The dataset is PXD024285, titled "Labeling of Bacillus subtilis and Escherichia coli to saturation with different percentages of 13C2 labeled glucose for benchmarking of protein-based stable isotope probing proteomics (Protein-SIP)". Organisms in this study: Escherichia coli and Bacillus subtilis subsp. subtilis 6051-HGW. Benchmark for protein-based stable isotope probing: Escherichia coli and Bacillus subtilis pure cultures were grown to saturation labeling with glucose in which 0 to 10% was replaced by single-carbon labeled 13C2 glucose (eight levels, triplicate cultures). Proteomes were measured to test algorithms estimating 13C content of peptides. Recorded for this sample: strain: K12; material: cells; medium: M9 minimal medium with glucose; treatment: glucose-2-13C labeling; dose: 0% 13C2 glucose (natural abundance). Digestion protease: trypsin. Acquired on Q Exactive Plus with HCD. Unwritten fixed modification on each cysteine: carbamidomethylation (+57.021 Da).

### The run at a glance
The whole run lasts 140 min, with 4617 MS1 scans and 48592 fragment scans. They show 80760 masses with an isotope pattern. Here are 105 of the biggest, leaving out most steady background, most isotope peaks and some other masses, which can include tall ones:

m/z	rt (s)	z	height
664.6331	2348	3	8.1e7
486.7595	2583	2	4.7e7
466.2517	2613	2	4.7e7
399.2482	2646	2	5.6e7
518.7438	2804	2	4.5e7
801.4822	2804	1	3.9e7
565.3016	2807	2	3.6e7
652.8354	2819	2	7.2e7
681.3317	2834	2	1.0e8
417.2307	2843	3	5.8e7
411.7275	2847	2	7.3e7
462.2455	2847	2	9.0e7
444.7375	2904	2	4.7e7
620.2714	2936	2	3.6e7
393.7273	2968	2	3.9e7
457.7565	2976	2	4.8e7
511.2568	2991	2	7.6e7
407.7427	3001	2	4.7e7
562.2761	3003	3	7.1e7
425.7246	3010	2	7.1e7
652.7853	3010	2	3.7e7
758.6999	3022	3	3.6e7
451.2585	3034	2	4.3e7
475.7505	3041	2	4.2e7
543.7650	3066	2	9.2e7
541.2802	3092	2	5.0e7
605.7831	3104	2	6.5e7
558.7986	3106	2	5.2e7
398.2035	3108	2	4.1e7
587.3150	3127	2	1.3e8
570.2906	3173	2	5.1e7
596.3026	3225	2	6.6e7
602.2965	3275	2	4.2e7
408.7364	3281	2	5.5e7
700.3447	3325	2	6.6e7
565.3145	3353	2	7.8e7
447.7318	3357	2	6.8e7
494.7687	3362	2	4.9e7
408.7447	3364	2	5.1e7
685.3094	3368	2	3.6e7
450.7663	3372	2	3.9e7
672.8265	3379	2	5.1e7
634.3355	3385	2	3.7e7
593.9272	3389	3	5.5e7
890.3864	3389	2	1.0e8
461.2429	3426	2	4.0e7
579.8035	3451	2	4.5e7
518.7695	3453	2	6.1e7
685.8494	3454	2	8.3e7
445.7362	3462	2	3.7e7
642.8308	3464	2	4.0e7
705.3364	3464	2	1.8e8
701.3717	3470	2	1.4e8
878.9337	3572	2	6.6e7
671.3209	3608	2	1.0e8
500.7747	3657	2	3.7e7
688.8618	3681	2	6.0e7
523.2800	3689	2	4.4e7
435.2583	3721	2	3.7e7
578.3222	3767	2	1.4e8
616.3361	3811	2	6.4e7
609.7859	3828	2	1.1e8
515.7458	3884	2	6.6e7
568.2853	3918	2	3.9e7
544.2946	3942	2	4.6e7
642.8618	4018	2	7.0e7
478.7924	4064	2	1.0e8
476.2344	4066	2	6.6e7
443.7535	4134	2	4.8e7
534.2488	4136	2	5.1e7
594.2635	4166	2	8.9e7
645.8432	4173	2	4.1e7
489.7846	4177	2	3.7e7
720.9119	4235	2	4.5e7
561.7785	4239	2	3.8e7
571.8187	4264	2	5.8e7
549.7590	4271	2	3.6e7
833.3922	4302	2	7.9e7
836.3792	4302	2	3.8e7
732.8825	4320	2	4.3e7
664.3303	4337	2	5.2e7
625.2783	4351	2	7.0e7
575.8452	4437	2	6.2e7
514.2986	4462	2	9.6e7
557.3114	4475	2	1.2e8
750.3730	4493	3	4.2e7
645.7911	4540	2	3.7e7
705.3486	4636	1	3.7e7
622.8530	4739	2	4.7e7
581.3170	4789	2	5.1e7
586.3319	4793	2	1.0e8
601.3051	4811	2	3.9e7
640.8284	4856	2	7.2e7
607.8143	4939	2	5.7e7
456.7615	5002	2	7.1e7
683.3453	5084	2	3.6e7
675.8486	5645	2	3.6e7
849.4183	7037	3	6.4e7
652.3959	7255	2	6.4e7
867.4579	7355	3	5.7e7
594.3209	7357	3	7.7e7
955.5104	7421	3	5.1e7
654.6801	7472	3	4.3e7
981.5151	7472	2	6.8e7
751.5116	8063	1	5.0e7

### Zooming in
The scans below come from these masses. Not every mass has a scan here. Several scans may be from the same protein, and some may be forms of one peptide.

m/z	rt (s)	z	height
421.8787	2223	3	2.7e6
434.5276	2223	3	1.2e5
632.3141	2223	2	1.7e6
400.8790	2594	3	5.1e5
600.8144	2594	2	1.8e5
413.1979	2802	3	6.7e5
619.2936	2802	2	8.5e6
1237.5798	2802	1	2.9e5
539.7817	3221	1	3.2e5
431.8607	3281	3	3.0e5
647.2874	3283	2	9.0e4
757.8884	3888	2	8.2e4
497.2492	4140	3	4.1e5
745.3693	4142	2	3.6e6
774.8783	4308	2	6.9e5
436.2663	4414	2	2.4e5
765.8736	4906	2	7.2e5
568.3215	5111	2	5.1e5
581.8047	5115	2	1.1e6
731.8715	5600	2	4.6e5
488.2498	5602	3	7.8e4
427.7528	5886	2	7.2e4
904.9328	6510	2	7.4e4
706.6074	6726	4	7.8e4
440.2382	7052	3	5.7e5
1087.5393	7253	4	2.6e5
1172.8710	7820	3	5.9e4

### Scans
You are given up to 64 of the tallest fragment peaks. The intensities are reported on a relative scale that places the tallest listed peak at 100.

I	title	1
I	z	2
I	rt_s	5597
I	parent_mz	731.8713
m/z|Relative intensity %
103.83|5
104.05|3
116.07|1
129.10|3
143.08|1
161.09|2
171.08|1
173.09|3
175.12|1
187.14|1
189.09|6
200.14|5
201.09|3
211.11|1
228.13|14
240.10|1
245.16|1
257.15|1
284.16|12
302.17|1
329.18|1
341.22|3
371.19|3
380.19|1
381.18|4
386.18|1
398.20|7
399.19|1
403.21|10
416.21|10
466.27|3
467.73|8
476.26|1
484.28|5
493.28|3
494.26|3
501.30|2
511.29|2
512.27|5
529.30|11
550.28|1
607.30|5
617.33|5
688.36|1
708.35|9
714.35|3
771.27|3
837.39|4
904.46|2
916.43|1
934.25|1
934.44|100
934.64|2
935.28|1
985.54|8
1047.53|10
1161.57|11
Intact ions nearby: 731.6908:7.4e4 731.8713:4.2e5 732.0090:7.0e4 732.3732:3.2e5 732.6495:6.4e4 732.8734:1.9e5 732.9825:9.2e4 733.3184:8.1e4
Interpreted peaks: 175.12 y1 | 403.21 y3 | 550.28 y4 | 607.30 y5 | 708.35 y6 | 837.39 y7 | 934.44 y8 | 467.73 y8++ | 1047.53 y9 | 1161.57 y10 | 688.36 y12++ | 189.09 b2 | 302.17 b3 | 416.21 b4 | 529.30 b5 | 386.18 y3-NH3 | 916.43 y8-H2O | 171.08 b2-H2O | 284.16 b3-H2O | 398.20 b4-H2O | 399.19 b4-NH3 | 511.29 b5-H2O | 512.27 b5-NH3 | 161.09 a2 | 501.30 a5 | 200.14 internal LN-CO | 228.13 internal LN | 329.18 internal TLN | 341.22 internal LNL | 104.05 M immonium
Proposed sequence: STLNLPETGFPMR
Estimated probability: 99%
Protein: Isoleucine--tRNA ligase (ileS, P00956)

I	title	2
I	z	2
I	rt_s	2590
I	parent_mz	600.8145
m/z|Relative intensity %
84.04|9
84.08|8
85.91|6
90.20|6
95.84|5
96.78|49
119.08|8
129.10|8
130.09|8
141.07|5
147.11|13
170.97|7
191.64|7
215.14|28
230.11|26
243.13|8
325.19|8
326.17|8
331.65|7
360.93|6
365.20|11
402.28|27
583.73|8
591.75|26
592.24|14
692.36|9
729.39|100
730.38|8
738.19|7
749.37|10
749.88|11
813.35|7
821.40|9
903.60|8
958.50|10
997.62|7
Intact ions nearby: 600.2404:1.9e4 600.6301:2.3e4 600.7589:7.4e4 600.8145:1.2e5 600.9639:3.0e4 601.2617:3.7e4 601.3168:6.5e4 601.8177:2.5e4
Interpreted peaks: 147.11 y1 | 402.28 y3 | 729.39 y6 | 365.20 y6++ | 958.50 y8 | 243.13 b2 | 129.10 y1-H2O | 130.09 y1-NH3 | 326.17 b3-H2O | 215.14 a2 | 230.11 internal TQ | 84.04 E-H2O immonium | 84.08 K-NH3 immonium
Proposed sequence: ELTQPDDVRK
Estimated probability: 90%
Protein: ATP-dependent 6-phosphofructokinase isozyme 2 (pfkB, P06999)

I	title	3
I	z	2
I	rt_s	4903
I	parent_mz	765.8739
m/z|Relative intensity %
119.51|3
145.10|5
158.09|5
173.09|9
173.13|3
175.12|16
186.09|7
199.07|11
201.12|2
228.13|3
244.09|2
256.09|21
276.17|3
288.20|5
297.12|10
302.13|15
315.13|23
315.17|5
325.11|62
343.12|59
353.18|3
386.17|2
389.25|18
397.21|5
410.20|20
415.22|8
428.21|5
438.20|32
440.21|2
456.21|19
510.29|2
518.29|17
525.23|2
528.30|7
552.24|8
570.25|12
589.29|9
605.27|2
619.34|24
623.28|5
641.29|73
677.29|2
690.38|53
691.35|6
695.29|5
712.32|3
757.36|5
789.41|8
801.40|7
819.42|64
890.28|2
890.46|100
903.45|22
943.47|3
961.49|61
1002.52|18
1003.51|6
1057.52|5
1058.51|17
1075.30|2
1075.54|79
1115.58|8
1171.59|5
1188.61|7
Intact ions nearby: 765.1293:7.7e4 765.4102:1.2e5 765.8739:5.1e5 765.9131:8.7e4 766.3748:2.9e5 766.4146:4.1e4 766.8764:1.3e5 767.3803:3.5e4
Interpreted peaks: 175.12 y1 | 288.20 y2 | 389.25 y3 | 518.29 y4 | 619.34 y5 | 690.38 y6 | 819.42 y7 | 890.46 y8 | 961.49 y9 | 1075.54 y10 | 199.07 b2 | 256.09 b3 | 343.12 b4 | 456.21 b5 | 570.25 b6 | 641.29 b7 | 712.32 b8 | 158.09 y1-NH3 | 801.40 y7-H2O | 1057.52 y10-H2O | 1058.51 y10-NH3 | 1171.59 y11-NH3 | 325.11 b4-H2O | 438.20 b5-H2O | 552.24 b6-H2O | 623.28 b7-H2O | 695.29 b8-NH3 | 315.13 a4 | 428.21 a5 | 757.36 precursor-NH3++ | 145.10 internal AT-CO | 173.09 internal AT | 173.13 internal SL-CO | 186.09 internal NA | 201.12 internal SL | 228.13 internal LN | 302.13 internal EAT | 315.17 internal SLN | 386.17 internal NAAE
Proposed sequence: TN(-17.03)GSLNAAEATETLR
Estimated probability: 75%
Other possibilities: something unlisted (25%)
Protein: Penicillin-binding protein activator LpoB (lpoB, P0AB39), if the peptide is right

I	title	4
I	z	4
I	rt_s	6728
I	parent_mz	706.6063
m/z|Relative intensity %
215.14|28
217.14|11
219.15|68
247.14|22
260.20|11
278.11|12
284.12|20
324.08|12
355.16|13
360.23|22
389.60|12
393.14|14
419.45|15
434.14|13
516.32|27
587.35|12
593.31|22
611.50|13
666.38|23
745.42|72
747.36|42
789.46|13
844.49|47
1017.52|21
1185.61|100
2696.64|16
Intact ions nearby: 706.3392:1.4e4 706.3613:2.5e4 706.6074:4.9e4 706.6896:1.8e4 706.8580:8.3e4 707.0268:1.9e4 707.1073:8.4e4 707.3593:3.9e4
Interpreted peaks: 260.20 y2 | 1017.52 y9 | 1185.61 y11 | 593.31 y11++ | 247.14 b2 | 360.23 b3 | 789.46 b8 | 219.15 a2 | 215.14 internal LT | 278.11 internal YN | 284.12 internal DAP | 355.16 internal DAPA | 393.14 internal DYN
Proposed sequence: FVLLTSGATVADYNDAPADAQQSEVLK
Estimated probability: 60%
Other possibilities: something unlisted (40%)
Protein: Isoleucine--tRNA ligase (ileS, P00956), if the peptide is right

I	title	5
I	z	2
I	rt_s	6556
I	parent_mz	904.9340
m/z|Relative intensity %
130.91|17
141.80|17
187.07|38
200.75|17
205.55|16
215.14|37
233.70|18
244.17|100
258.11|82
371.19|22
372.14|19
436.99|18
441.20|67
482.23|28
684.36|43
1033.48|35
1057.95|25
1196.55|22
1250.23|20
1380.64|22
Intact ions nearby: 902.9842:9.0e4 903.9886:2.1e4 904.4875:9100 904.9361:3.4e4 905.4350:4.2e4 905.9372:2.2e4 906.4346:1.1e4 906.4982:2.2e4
Interpreted peaks: 244.17 y2 | 684.36 y6 | 1033.48 y9 | 1196.55 y10 | 482.23 b5-H2O | 215.14 a2 | 187.07 internal GE | 258.11 internal GEA | 371.19 internal IGEA | 441.20 internal PDLD
Proposed sequence: EIGEALYDAYPDLDPK
Estimated probability: 90%
Protein: Protein IscX (iscX, P0C0M0)

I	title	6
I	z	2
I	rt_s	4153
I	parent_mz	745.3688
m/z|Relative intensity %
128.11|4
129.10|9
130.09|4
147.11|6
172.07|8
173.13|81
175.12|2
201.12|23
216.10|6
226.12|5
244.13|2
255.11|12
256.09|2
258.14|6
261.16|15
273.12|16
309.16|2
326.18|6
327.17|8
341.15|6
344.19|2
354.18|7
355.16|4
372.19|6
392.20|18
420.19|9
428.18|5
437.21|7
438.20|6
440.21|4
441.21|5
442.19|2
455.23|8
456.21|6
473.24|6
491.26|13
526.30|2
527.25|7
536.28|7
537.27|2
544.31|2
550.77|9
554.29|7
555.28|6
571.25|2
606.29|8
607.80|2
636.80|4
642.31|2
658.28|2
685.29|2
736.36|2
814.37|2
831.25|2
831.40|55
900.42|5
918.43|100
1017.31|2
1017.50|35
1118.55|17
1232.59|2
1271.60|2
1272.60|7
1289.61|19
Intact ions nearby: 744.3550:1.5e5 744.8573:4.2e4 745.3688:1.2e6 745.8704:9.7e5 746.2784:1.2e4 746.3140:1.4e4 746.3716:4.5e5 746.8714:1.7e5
Interpreted peaks: 147.11 y1 | 261.16 y2 | 392.20 y3 | 491.26 y4 | 606.29 y5 | 831.40 y7 | 918.43 y8 | 1017.50 y9 | 1118.55 y10 | 1232.59 y11 | 1289.61 y12 | 201.12 b2 | 258.14 b3 | 372.19 b4 | 473.24 b5 | 129.10 y1-H2O | 130.09 y1-NH3 | 244.13 y2-NH3 | 814.37 y7-NH3 | 900.42 y8-H2O | 550.77 y10-H2O++ | 607.80 y11-H2O++ | 1271.60 y12-H2O | 1272.60 y12-NH3 | 636.80 y12-NH3++ | 354.18 b4-H2O | 355.16 b4-NH3 | 455.23 b5-H2O | 456.21 b5-NH3 | 554.29 b6-H2O | 555.28 b6-NH3 | 642.31 b7-NH3 | 173.13 a2 | 344.19 a4 | 736.36 precursor-H2O++ | 172.07 internal GN | 216.10 internal NT | 226.12 internal PQ | 255.11 internal GNT-H2O | 273.12 internal GNT | 341.15 internal PQD | 428.18 internal SPQD | 440.21 internal PQDV | 571.25 internal PQDVM
Proposed sequence: SIGNTVSPQDVMNK
Estimated probability: 99%
Protein: Isoleucine--tRNA ligase (ileS, P00956)

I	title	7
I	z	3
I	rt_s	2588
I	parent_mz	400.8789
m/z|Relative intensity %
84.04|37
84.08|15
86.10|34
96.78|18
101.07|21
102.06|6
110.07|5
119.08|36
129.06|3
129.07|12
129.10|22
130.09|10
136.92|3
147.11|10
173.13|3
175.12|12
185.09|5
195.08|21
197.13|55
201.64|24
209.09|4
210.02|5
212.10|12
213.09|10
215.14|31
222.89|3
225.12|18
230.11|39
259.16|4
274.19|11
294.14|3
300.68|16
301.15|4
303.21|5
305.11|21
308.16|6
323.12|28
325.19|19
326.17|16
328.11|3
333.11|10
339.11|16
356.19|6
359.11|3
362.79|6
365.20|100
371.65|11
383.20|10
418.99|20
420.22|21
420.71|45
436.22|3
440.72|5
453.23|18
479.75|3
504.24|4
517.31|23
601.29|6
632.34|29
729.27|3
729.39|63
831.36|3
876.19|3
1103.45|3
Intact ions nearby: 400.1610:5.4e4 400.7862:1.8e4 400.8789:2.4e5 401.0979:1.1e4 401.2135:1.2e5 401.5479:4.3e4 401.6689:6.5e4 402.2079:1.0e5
Same neutral mass as scan 2, at another charge and at about the same time. Shared peaks include scan 2's y1, y6 and y6++.
Interpreted peaks: 147.11 y1 | 303.21 y2 | 201.64 y3++ | 517.31 y4 | 259.16 y4++ | 632.34 y5 | 729.39 y6 | 365.20 y6++ | 479.75 y8++ | 129.10 y1-H2O | 130.09 y1-NH3 | 308.16 y5-NH3++ | 356.19 y6-H2O++ | 420.22 y7-H2O++ | 420.71 y7-NH3++ | 225.12 b2-H2O | 326.17 b3-H2O | 102.06 a1 | 215.14 a2 | 185.09 internal PD-CO | 212.10 internal TQ-H2O | 213.09 internal PD | 230.11 internal TQ | 328.11 internal PDD | 84.04 E-H2O immonium | 84.08 K-NH3 immonium | 86.10 L/I immonium | 101.07 Q immonium
Proposed sequence: ELTQPDDVRK
Estimated probability: 99%
Protein: ATP-dependent 6-phosphofructokinase isozyme 2 (pfkB, P06999)

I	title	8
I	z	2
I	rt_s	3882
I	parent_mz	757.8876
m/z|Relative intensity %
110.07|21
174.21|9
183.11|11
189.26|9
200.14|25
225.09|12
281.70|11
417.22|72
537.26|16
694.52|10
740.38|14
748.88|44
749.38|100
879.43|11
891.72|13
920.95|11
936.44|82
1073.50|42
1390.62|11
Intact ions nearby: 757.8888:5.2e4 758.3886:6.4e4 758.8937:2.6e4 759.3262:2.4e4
Interpreted peaks: 417.22 y4 | 879.43 y8 | 936.44 y9 | 1073.50 y10 | 537.26 y10++ | 200.14 a2 | 748.88 precursor-H2O++ | 749.38 precursor-NH3++ | 110.07 H immonium
Proposed sequence: QVLTHGFTVDGQGR
Estimated probability: 90%
Protein: Isoleucine--tRNA ligase (ileS, P00956)

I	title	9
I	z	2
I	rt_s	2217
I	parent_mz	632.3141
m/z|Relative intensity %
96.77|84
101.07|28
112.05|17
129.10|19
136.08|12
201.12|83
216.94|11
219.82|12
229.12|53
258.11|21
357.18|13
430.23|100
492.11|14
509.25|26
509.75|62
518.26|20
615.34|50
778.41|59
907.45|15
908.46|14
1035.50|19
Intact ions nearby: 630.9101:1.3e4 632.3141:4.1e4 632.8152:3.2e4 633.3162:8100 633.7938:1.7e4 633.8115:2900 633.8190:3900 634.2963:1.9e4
Interpreted peaks: 430.23 y4 | 615.34 y6 | 778.41 y7 | 907.45 y8 | 1035.50 y9 | 518.26 y9++ | 229.12 b2 | 357.18 b3 | 129.10 y1-H2O | 509.25 y9-H2O++ | 509.75 y9-NH3++ | 201.12 a2 | 258.11 internal EQ | 101.07 Q immonium | 136.08 Y immonium
Proposed sequence: VEQEYGKPGEK
Estimated probability: 99%
Protein: Isoleucine--tRNA ligase (ileS, P00956)

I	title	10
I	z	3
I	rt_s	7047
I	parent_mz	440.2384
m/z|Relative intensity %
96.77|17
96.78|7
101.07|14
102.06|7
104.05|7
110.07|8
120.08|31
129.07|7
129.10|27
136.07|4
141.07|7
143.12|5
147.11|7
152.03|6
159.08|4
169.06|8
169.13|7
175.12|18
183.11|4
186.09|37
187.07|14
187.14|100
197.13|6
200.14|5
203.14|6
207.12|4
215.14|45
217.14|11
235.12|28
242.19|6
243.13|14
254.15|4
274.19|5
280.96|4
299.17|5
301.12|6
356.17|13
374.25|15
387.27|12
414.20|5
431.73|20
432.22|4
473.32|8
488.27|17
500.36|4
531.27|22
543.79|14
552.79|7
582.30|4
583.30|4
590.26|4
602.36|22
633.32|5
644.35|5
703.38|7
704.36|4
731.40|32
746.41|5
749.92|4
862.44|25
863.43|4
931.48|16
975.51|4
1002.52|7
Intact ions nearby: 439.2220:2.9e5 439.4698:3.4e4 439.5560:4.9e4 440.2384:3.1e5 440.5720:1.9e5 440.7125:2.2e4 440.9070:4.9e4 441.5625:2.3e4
Interpreted peaks: 175.12 y1 | 374.25 y3 | 473.32 y4 | 602.36 y5 | 731.40 y6 | 862.44 y7 | 431.73 y7++ | 488.27 y8++ | 552.79 y9++ | 215.14 b2 | 543.79 y9-H2O++ | 197.13 b2-H2O | 187.14 a2 | 200.14 internal AK | 243.13 internal LE | 102.06 E immonium | 104.05 M immonium
Proposed sequence: TLELMEEVAKR
Estimated probability: 99%
Protein: Isoleucine--tRNA ligase (ileS, P00956)

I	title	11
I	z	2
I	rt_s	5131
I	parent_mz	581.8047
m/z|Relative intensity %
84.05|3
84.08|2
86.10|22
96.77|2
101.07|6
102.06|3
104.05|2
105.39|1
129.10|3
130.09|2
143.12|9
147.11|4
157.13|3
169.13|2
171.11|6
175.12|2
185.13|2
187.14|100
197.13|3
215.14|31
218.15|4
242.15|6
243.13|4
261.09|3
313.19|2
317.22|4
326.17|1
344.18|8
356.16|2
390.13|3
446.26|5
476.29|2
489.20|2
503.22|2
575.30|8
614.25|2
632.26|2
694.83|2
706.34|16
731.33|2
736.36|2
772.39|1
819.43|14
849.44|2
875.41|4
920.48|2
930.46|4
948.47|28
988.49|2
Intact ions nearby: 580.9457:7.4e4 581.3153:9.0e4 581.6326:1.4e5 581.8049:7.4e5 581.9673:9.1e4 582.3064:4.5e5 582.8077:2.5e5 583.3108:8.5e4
Compared with scan 10, this peptide measures about 156.10 Da lighter. The peaks in common include that scan's b2. Moved by the same mass: scan 10's y3 to 218.15 (y2 here), y4 to 317.22 (y3 here), y5 to 446.26 (y4 here), y6 to 575.30 (y5 here), y7 to 706.34 (y6 here).
Interpreted peaks: 147.11 y1 | 218.15 y2 | 317.22 y3 | 446.26 y4 | 575.30 y5 | 706.34 y6 | 819.43 y7 | 948.47 y8 | 215.14 b2 | 344.18 b3 | 129.10 y1-H2O | 130.09 y1-NH3 | 930.46 y8-H2O | 197.13 b2-H2O | 326.17 b3-H2O | 187.14 a2 | 143.12 internal VA-CO | 171.11 internal VA | 243.13 internal LE | 261.09 internal ME | 390.13 internal MEE | 489.20 internal MEEV | 503.22 internal ELME | 84.05 E-H2O immonium | 84.08 K-NH3 immonium | 86.10 L/I immonium | 102.06 E immonium | 104.05 M immonium
Proposed sequence: TLELMEEVAK
Estimated probability: 99%
Protein: Isoleucine--tRNA ligase (ileS, P00956)

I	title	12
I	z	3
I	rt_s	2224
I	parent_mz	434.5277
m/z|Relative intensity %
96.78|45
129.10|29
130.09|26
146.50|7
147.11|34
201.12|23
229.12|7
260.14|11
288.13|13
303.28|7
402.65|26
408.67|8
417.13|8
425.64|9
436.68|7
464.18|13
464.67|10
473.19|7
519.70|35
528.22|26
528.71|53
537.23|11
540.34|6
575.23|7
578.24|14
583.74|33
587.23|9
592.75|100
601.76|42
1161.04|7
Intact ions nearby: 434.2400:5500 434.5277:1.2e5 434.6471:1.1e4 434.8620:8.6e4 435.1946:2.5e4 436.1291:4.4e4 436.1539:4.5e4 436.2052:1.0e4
Interpreted peaks: 147.11 y1 | 537.23 y9++ | 601.76 y10++ | 229.12 b2 | 436.68 b7++ | 578.24 b10++ | 129.10 y1-H2O | 130.09 y1-NH3 | 528.22 y9-H2O++ | 592.75 y10-H2O++ | 201.12 a2
Proposed sequence: VEQEYGKPGEK and a calcium ion in place of two protons (+37.947 Da), position not fixed by the fragments
Estimated probability: 40%
Other possibilities: something unlisted (60%)
Protein: Isoleucine--tRNA ligase (ileS, P00956), if the peptide is right

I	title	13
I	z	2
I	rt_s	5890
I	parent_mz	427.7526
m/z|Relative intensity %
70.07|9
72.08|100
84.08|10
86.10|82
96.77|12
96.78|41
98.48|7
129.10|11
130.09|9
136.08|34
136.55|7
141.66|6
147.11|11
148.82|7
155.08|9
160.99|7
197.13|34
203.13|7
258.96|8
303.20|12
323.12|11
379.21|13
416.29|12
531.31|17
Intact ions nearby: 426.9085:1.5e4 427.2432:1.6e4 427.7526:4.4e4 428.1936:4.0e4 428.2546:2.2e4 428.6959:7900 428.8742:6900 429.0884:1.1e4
Interpreted peaks: 147.11 y1 | 303.20 y3 | 416.29 y4 | 531.31 y5 | 129.10 y1-H2O | 130.09 y1-NH3 | 197.13 a2 | 72.08 V immonium | 84.08 K-NH3 immonium | 86.10 L/I immonium
Proposed sequence: (-17.03)-QLVDLGVK
Estimated probability: 99%
Protein: Flavohemoprotein (hmp, Q7ABK6)

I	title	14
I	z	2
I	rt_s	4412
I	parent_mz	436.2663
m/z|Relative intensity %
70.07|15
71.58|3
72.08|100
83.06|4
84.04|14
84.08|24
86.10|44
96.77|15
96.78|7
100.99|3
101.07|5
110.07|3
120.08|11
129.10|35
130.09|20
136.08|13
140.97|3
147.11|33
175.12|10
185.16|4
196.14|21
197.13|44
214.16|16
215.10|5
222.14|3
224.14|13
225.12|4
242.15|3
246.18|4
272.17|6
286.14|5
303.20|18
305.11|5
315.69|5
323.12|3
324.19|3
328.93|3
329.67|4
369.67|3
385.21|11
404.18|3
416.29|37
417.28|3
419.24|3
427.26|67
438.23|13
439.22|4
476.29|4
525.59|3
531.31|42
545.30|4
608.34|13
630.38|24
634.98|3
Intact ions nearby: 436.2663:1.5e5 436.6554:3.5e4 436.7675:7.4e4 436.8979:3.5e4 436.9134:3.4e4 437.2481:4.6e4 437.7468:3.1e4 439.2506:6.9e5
Relative to scan 13, the neutral mass is about 17.03 Da heavier. Recurring here: that scan's y1, y3, y4 and y5.
Interpreted peaks: 147.11 y1 | 246.18 y2 | 303.20 y3 | 416.29 y4 | 531.31 y5 | 630.38 y6 | 315.69 y6++ | 242.15 b2 | 129.10 y1-H2O | 130.09 y1-NH3 | 224.14 b2-H2O | 225.12 b2-NH3 | 324.19 b3-NH3 | 438.23 b4-H2O | 439.22 b4-NH3 | 608.34 b6-H2O | 101.07 a1 | 214.16 a2 | 427.26 precursor-H2O++ | 215.10 internal VD | 286.14 internal DLG | 385.21 internal VDLG | 72.08 V immonium | 84.04 Q-NH3 immonium | 84.08 K-NH3 immonium | 86.10 L/I immonium
Proposed sequence: QLVDLGVK
Estimated probability: 99%
Protein: Flavohemoprotein (hmp, Q7ABK6)

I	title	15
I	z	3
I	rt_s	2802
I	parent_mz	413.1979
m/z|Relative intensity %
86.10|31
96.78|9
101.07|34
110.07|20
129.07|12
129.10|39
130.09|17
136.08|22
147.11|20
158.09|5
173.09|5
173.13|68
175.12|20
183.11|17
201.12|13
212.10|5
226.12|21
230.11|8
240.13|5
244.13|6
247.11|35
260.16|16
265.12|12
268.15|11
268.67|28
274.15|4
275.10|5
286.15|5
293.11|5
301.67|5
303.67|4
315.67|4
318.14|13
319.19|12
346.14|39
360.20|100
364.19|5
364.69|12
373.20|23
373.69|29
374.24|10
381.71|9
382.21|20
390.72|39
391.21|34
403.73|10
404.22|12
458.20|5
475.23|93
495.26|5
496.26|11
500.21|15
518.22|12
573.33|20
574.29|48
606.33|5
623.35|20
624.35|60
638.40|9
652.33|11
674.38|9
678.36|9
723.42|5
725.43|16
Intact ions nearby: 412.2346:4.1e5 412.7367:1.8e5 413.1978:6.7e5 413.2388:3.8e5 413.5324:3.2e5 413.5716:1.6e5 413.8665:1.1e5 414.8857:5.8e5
Interpreted peaks: 175.12 y1 | 360.20 y3 | 475.23 y4 | 574.29 y5 | 293.11 b2 | 158.09 y1-NH3 | 286.15 y2-NH3 | 458.20 y4-NH3 | 275.10 b2-H2O | 346.14 b3-H2O | 518.22 b5-H2O | 265.12 a2 | 226.12 internal AAT-H2O | 244.13 internal AAT | 101.07 Q immonium | 136.08 Y immonium
Proposed sequence: EYAATQVDGQR
Estimated probability: 99%
Protein: Isoleucine--tRNA ligase (ileS, P00956)

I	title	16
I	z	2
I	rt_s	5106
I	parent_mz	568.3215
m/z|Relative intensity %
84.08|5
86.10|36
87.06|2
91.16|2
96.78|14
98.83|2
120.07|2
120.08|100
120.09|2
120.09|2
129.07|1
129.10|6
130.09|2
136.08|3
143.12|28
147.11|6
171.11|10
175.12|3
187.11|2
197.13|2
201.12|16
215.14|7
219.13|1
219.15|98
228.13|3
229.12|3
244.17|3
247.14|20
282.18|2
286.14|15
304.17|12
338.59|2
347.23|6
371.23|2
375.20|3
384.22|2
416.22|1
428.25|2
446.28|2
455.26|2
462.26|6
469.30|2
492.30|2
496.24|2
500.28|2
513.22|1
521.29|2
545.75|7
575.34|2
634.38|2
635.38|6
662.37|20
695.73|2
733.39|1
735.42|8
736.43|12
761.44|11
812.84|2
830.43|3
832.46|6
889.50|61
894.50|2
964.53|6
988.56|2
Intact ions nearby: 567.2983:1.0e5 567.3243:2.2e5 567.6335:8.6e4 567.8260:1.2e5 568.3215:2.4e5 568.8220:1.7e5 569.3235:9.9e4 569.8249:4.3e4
Interpreted peaks: 147.11 y1 | 347.23 y3 | 462.26 y4 | 575.34 y5 | 662.37 y6 | 761.44 y7 | 832.46 y8 | 889.50 y9 | 988.56 y10 | 247.14 b2 | 304.17 b3 | 375.20 b4 | 129.10 y1-H2O | 130.09 y1-NH3 | 219.15 a2 | 129.07 internal GA | 143.12 internal AV-CO | 171.11 internal AV | 187.11 internal VS | 201.12 internal SI | 228.13 internal VGA | 229.12 internal ID | 371.23 internal AVSI | 84.08 K-NH3 immonium | 86.10 L/I immonium | 120.08 F immonium
Proposed sequence: FVGAVSIDSLK
Estimated probability: 99%
Protein: Glycine betaine/proline betaine transport system ATP-binding protein ProV (proV, P14175)

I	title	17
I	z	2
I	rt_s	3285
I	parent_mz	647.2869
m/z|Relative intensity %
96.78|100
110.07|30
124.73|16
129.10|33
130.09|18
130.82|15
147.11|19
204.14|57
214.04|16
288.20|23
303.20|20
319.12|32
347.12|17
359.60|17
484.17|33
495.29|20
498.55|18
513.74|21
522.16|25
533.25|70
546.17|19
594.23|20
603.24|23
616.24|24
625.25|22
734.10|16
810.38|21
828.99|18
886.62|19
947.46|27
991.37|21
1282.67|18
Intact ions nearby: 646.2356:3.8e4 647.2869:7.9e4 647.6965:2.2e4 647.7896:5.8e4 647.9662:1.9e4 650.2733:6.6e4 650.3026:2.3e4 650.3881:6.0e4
Interpreted peaks: 147.11 y1 | 204.14 y2 | 303.20 y3 | 947.46 y8 | 347.12 b2 | 484.17 b3 | 991.37 b7 | 129.10 y1-H2O | 130.09 y1-NH3 | 319.12 a2 | 110.07 H immonium
Proposed sequence: CWHYTQDVGK
Estimated probability: 99%
Protein: Isoleucine--tRNA ligase (ileS, P00956)

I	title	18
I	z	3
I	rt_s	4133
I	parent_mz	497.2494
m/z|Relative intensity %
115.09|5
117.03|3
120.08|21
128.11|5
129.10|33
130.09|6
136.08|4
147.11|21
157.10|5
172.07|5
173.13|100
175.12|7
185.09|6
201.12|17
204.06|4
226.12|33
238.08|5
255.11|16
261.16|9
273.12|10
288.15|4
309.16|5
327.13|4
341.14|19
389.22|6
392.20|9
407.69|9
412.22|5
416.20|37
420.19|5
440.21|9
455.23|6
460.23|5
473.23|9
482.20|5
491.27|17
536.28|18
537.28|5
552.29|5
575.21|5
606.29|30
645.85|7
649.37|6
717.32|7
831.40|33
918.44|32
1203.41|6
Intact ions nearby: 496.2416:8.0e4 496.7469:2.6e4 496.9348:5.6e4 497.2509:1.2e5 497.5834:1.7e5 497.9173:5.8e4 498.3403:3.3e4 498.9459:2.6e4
Same neutral mass as scan 6, at another charge and at about the same time. Shared peaks include scan 6's b5, y1, y2, y3, y4, y5, y7 and y8.
Interpreted peaks: 147.11 y1 | 261.16 y2 | 392.20 y3 | 491.27 y4 | 606.29 y5 | 831.40 y7 | 416.20 y7++ | 918.44 y8 | 201.12 b2 | 473.23 b5 | 129.10 y1-H2O | 130.09 y1-NH3 | 717.32 y6-NH3 | 407.69 y7-NH3++ | 455.23 b5-H2O | 173.13 a2 | 157.10 internal SP-CO | 172.07 internal GN | 185.09 internal SP | 226.12 internal PQ | 255.11 internal GNT-H2O | 273.12 internal GNT | 288.15 internal TVS | 341.14 internal PQD | 412.22 internal VSPQ | 440.21 internal PQDV
Proposed sequence: SIGNTVSPQDVMNK
Estimated probability: 99%
Protein: Isoleucine--tRNA ligase (ileS, P00956)

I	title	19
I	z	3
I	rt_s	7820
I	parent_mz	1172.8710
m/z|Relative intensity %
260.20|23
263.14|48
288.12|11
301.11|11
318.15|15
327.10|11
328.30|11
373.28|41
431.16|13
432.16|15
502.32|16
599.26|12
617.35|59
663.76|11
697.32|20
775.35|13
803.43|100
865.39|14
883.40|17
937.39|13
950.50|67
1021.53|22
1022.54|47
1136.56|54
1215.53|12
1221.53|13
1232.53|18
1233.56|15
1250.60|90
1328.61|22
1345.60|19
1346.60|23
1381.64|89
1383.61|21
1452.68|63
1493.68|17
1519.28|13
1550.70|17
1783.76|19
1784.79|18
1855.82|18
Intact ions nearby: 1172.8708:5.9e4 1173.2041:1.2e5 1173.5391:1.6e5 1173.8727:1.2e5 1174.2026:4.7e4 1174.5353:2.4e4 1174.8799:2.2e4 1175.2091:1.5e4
Interpreted peaks: 260.20 y2 | 373.28 y3 | 502.32 y4 | 617.35 y5 | 803.43 y6 | 950.50 y7 | 1021.53 y8 | 1136.56 y9 | 1250.60 y10 | 1381.64 y11 | 1452.68 y12 | 1783.76 y15 | 263.14 b2 | 697.32 b6 | 883.40 b7 | 1232.53 b10 | 1345.60 b11 | 1233.56 y10-NH3 | 865.39 b7-H2O | 288.12 internal TGE | 1346.60 b11 M+1
Proposed sequence: YVFTGEWYEGLFGLADSEAMNDAFWDELLK
Estimated probability: 99%
Protein: Isoleucine--tRNA ligase (ileS, P00956)

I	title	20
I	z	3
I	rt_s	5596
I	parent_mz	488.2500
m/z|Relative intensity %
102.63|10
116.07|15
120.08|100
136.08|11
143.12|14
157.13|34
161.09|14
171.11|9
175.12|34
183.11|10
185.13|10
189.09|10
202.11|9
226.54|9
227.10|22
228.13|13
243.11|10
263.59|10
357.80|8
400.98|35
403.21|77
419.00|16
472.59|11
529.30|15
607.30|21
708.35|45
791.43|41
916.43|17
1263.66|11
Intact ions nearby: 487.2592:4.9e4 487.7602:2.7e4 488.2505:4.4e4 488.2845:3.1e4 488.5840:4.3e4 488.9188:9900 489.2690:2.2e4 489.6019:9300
Same neutral mass as scan 1, in a different charge state and at about the same time. The peaks in common include that scan's b2, b5, y1, y3, y5 and y6.
Interpreted peaks: 175.12 y1 | 403.21 y3 | 202.11 y3++ | 607.30 y5 | 708.35 y6 | 189.09 b2 | 529.30 b5 | 916.43 y8-H2O | 161.09 a2 | 227.10 internal PE | 228.13 internal LN | 120.08 F immonium
Proposed sequence: STLNLPETGFPMR
Estimated probability: 99%
Protein: Isoleucine--tRNA ligase (ileS, P00956)

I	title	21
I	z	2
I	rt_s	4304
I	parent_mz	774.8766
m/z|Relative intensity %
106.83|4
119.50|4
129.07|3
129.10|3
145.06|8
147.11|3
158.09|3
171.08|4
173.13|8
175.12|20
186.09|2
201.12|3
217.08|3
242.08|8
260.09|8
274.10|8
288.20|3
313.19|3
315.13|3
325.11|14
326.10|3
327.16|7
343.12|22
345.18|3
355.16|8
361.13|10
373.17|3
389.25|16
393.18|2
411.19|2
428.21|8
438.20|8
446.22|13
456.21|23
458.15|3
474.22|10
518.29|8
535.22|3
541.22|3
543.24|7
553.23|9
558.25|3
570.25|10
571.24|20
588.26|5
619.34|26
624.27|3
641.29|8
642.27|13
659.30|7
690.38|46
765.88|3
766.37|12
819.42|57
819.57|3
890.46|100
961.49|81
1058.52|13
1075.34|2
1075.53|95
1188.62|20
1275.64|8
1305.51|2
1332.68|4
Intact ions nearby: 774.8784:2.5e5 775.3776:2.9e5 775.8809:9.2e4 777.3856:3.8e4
Interpreted peaks: 175.12 y1 | 288.20 y2 | 389.25 y3 | 518.29 y4 | 619.34 y5 | 690.38 y6 | 819.42 y7 | 890.46 y8 | 961.49 y9 | 1075.53 y10 | 1188.62 y11 | 1275.64 y12 | 1332.68 y13 | 217.08 b2 | 274.10 b3 | 361.13 b4 | 474.22 b5 | 588.26 b6 | 659.30 b7 | 158.09 y1-NH3 | 1058.52 y10-NH3 | 343.12 b4-H2O | 456.21 b5-H2O | 570.25 b6-H2O | 571.24 b6-NH3 | 641.29 b7-H2O | 642.27 b7-NH3 | 446.22 a5 | 765.88 precursor-H2O++ | 766.37 precursor-NH3++ | 145.06 internal GS | 173.13 internal SL-CO | 186.09 internal NA | 201.12 internal SL | 242.08 internal N(+0.98)GS-H2O | 260.09 internal N(+0.98)GS | 373.17 internal N(+0.98)GSL
Proposed sequence: TN(+0.98)GSLNAAEATETLR
Estimated probability: 98%
Protein: Penicillin-binding protein activator LpoB (lpoB, P0AB39)

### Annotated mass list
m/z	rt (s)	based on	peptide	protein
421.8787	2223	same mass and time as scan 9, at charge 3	VEQEYGKPGEK	ileS
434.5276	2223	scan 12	VEQEYGKPGEK and a calcium ion in place of two protons (+37.947 Da), position not fixed by the fragments (only a guess)	ileS, if the peptide is right
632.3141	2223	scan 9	VEQEYGKPGEK	ileS
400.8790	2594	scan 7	ELTQPDDVRK	pfkB
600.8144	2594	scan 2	ELTQPDDVRK	pfkB
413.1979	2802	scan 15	EYAATQVDGQR	ileS
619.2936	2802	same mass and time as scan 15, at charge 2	EYAATQVDGQR	ileS
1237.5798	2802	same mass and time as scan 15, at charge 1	EYAATQVDGQR	ileS
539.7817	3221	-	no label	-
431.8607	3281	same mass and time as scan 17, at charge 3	CWHYTQDVGK	ileS
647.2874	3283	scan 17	CWHYTQDVGK	ileS
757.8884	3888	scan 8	QVLTHGFTVDGQGR	ileS
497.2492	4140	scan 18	SIGNTVSPQDVMNK	ileS
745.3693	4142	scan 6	SIGNTVSPQDVMNK	ileS
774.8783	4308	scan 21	TN(+0.98)GSLNAAEATETLR	lpoB
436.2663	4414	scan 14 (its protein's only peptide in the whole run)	QLVDLGVK	hmp (rests on one peptide)
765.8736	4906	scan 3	TN(-17.03)GSLNAAEATETLR (uncertain)	lpoB, if the peptide is right
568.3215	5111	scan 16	FVGAVSIDSLK	proV
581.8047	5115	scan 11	TLELMEEVAK	ileS
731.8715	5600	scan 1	STLNLPETGFPMR	ileS
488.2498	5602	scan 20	STLNLPETGFPMR	ileS
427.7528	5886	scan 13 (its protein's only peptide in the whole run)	(-17.03)-QLVDLGVK	hmp (rests on one peptide)
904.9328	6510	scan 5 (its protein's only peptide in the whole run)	EIGEALYDAYPDLDPK	iscX (rests on one peptide)
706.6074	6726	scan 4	FVLLTSGATVADYNDAPADAQQSEVLK (uncertain)	ileS, if the peptide is right
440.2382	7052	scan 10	TLELMEEVAKR	ileS
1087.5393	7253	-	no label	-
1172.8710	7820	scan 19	YVFTGEWYEGLFGLADSEAMNDAFWDELLK	ileS

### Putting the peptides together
- Scans 1, 6, 8, 9, 10, 11, 15, 17, 18, 19 and 20: 9 peptides of Isoleucine--tRNA ligase (ileS, P00956). These scans cover residues 6-18, 106-116, 128-138, 489-499, 588-601, 606-619, 785-814 and 904-913 of its 938 residues. Scans 4 and 12 may belong here too.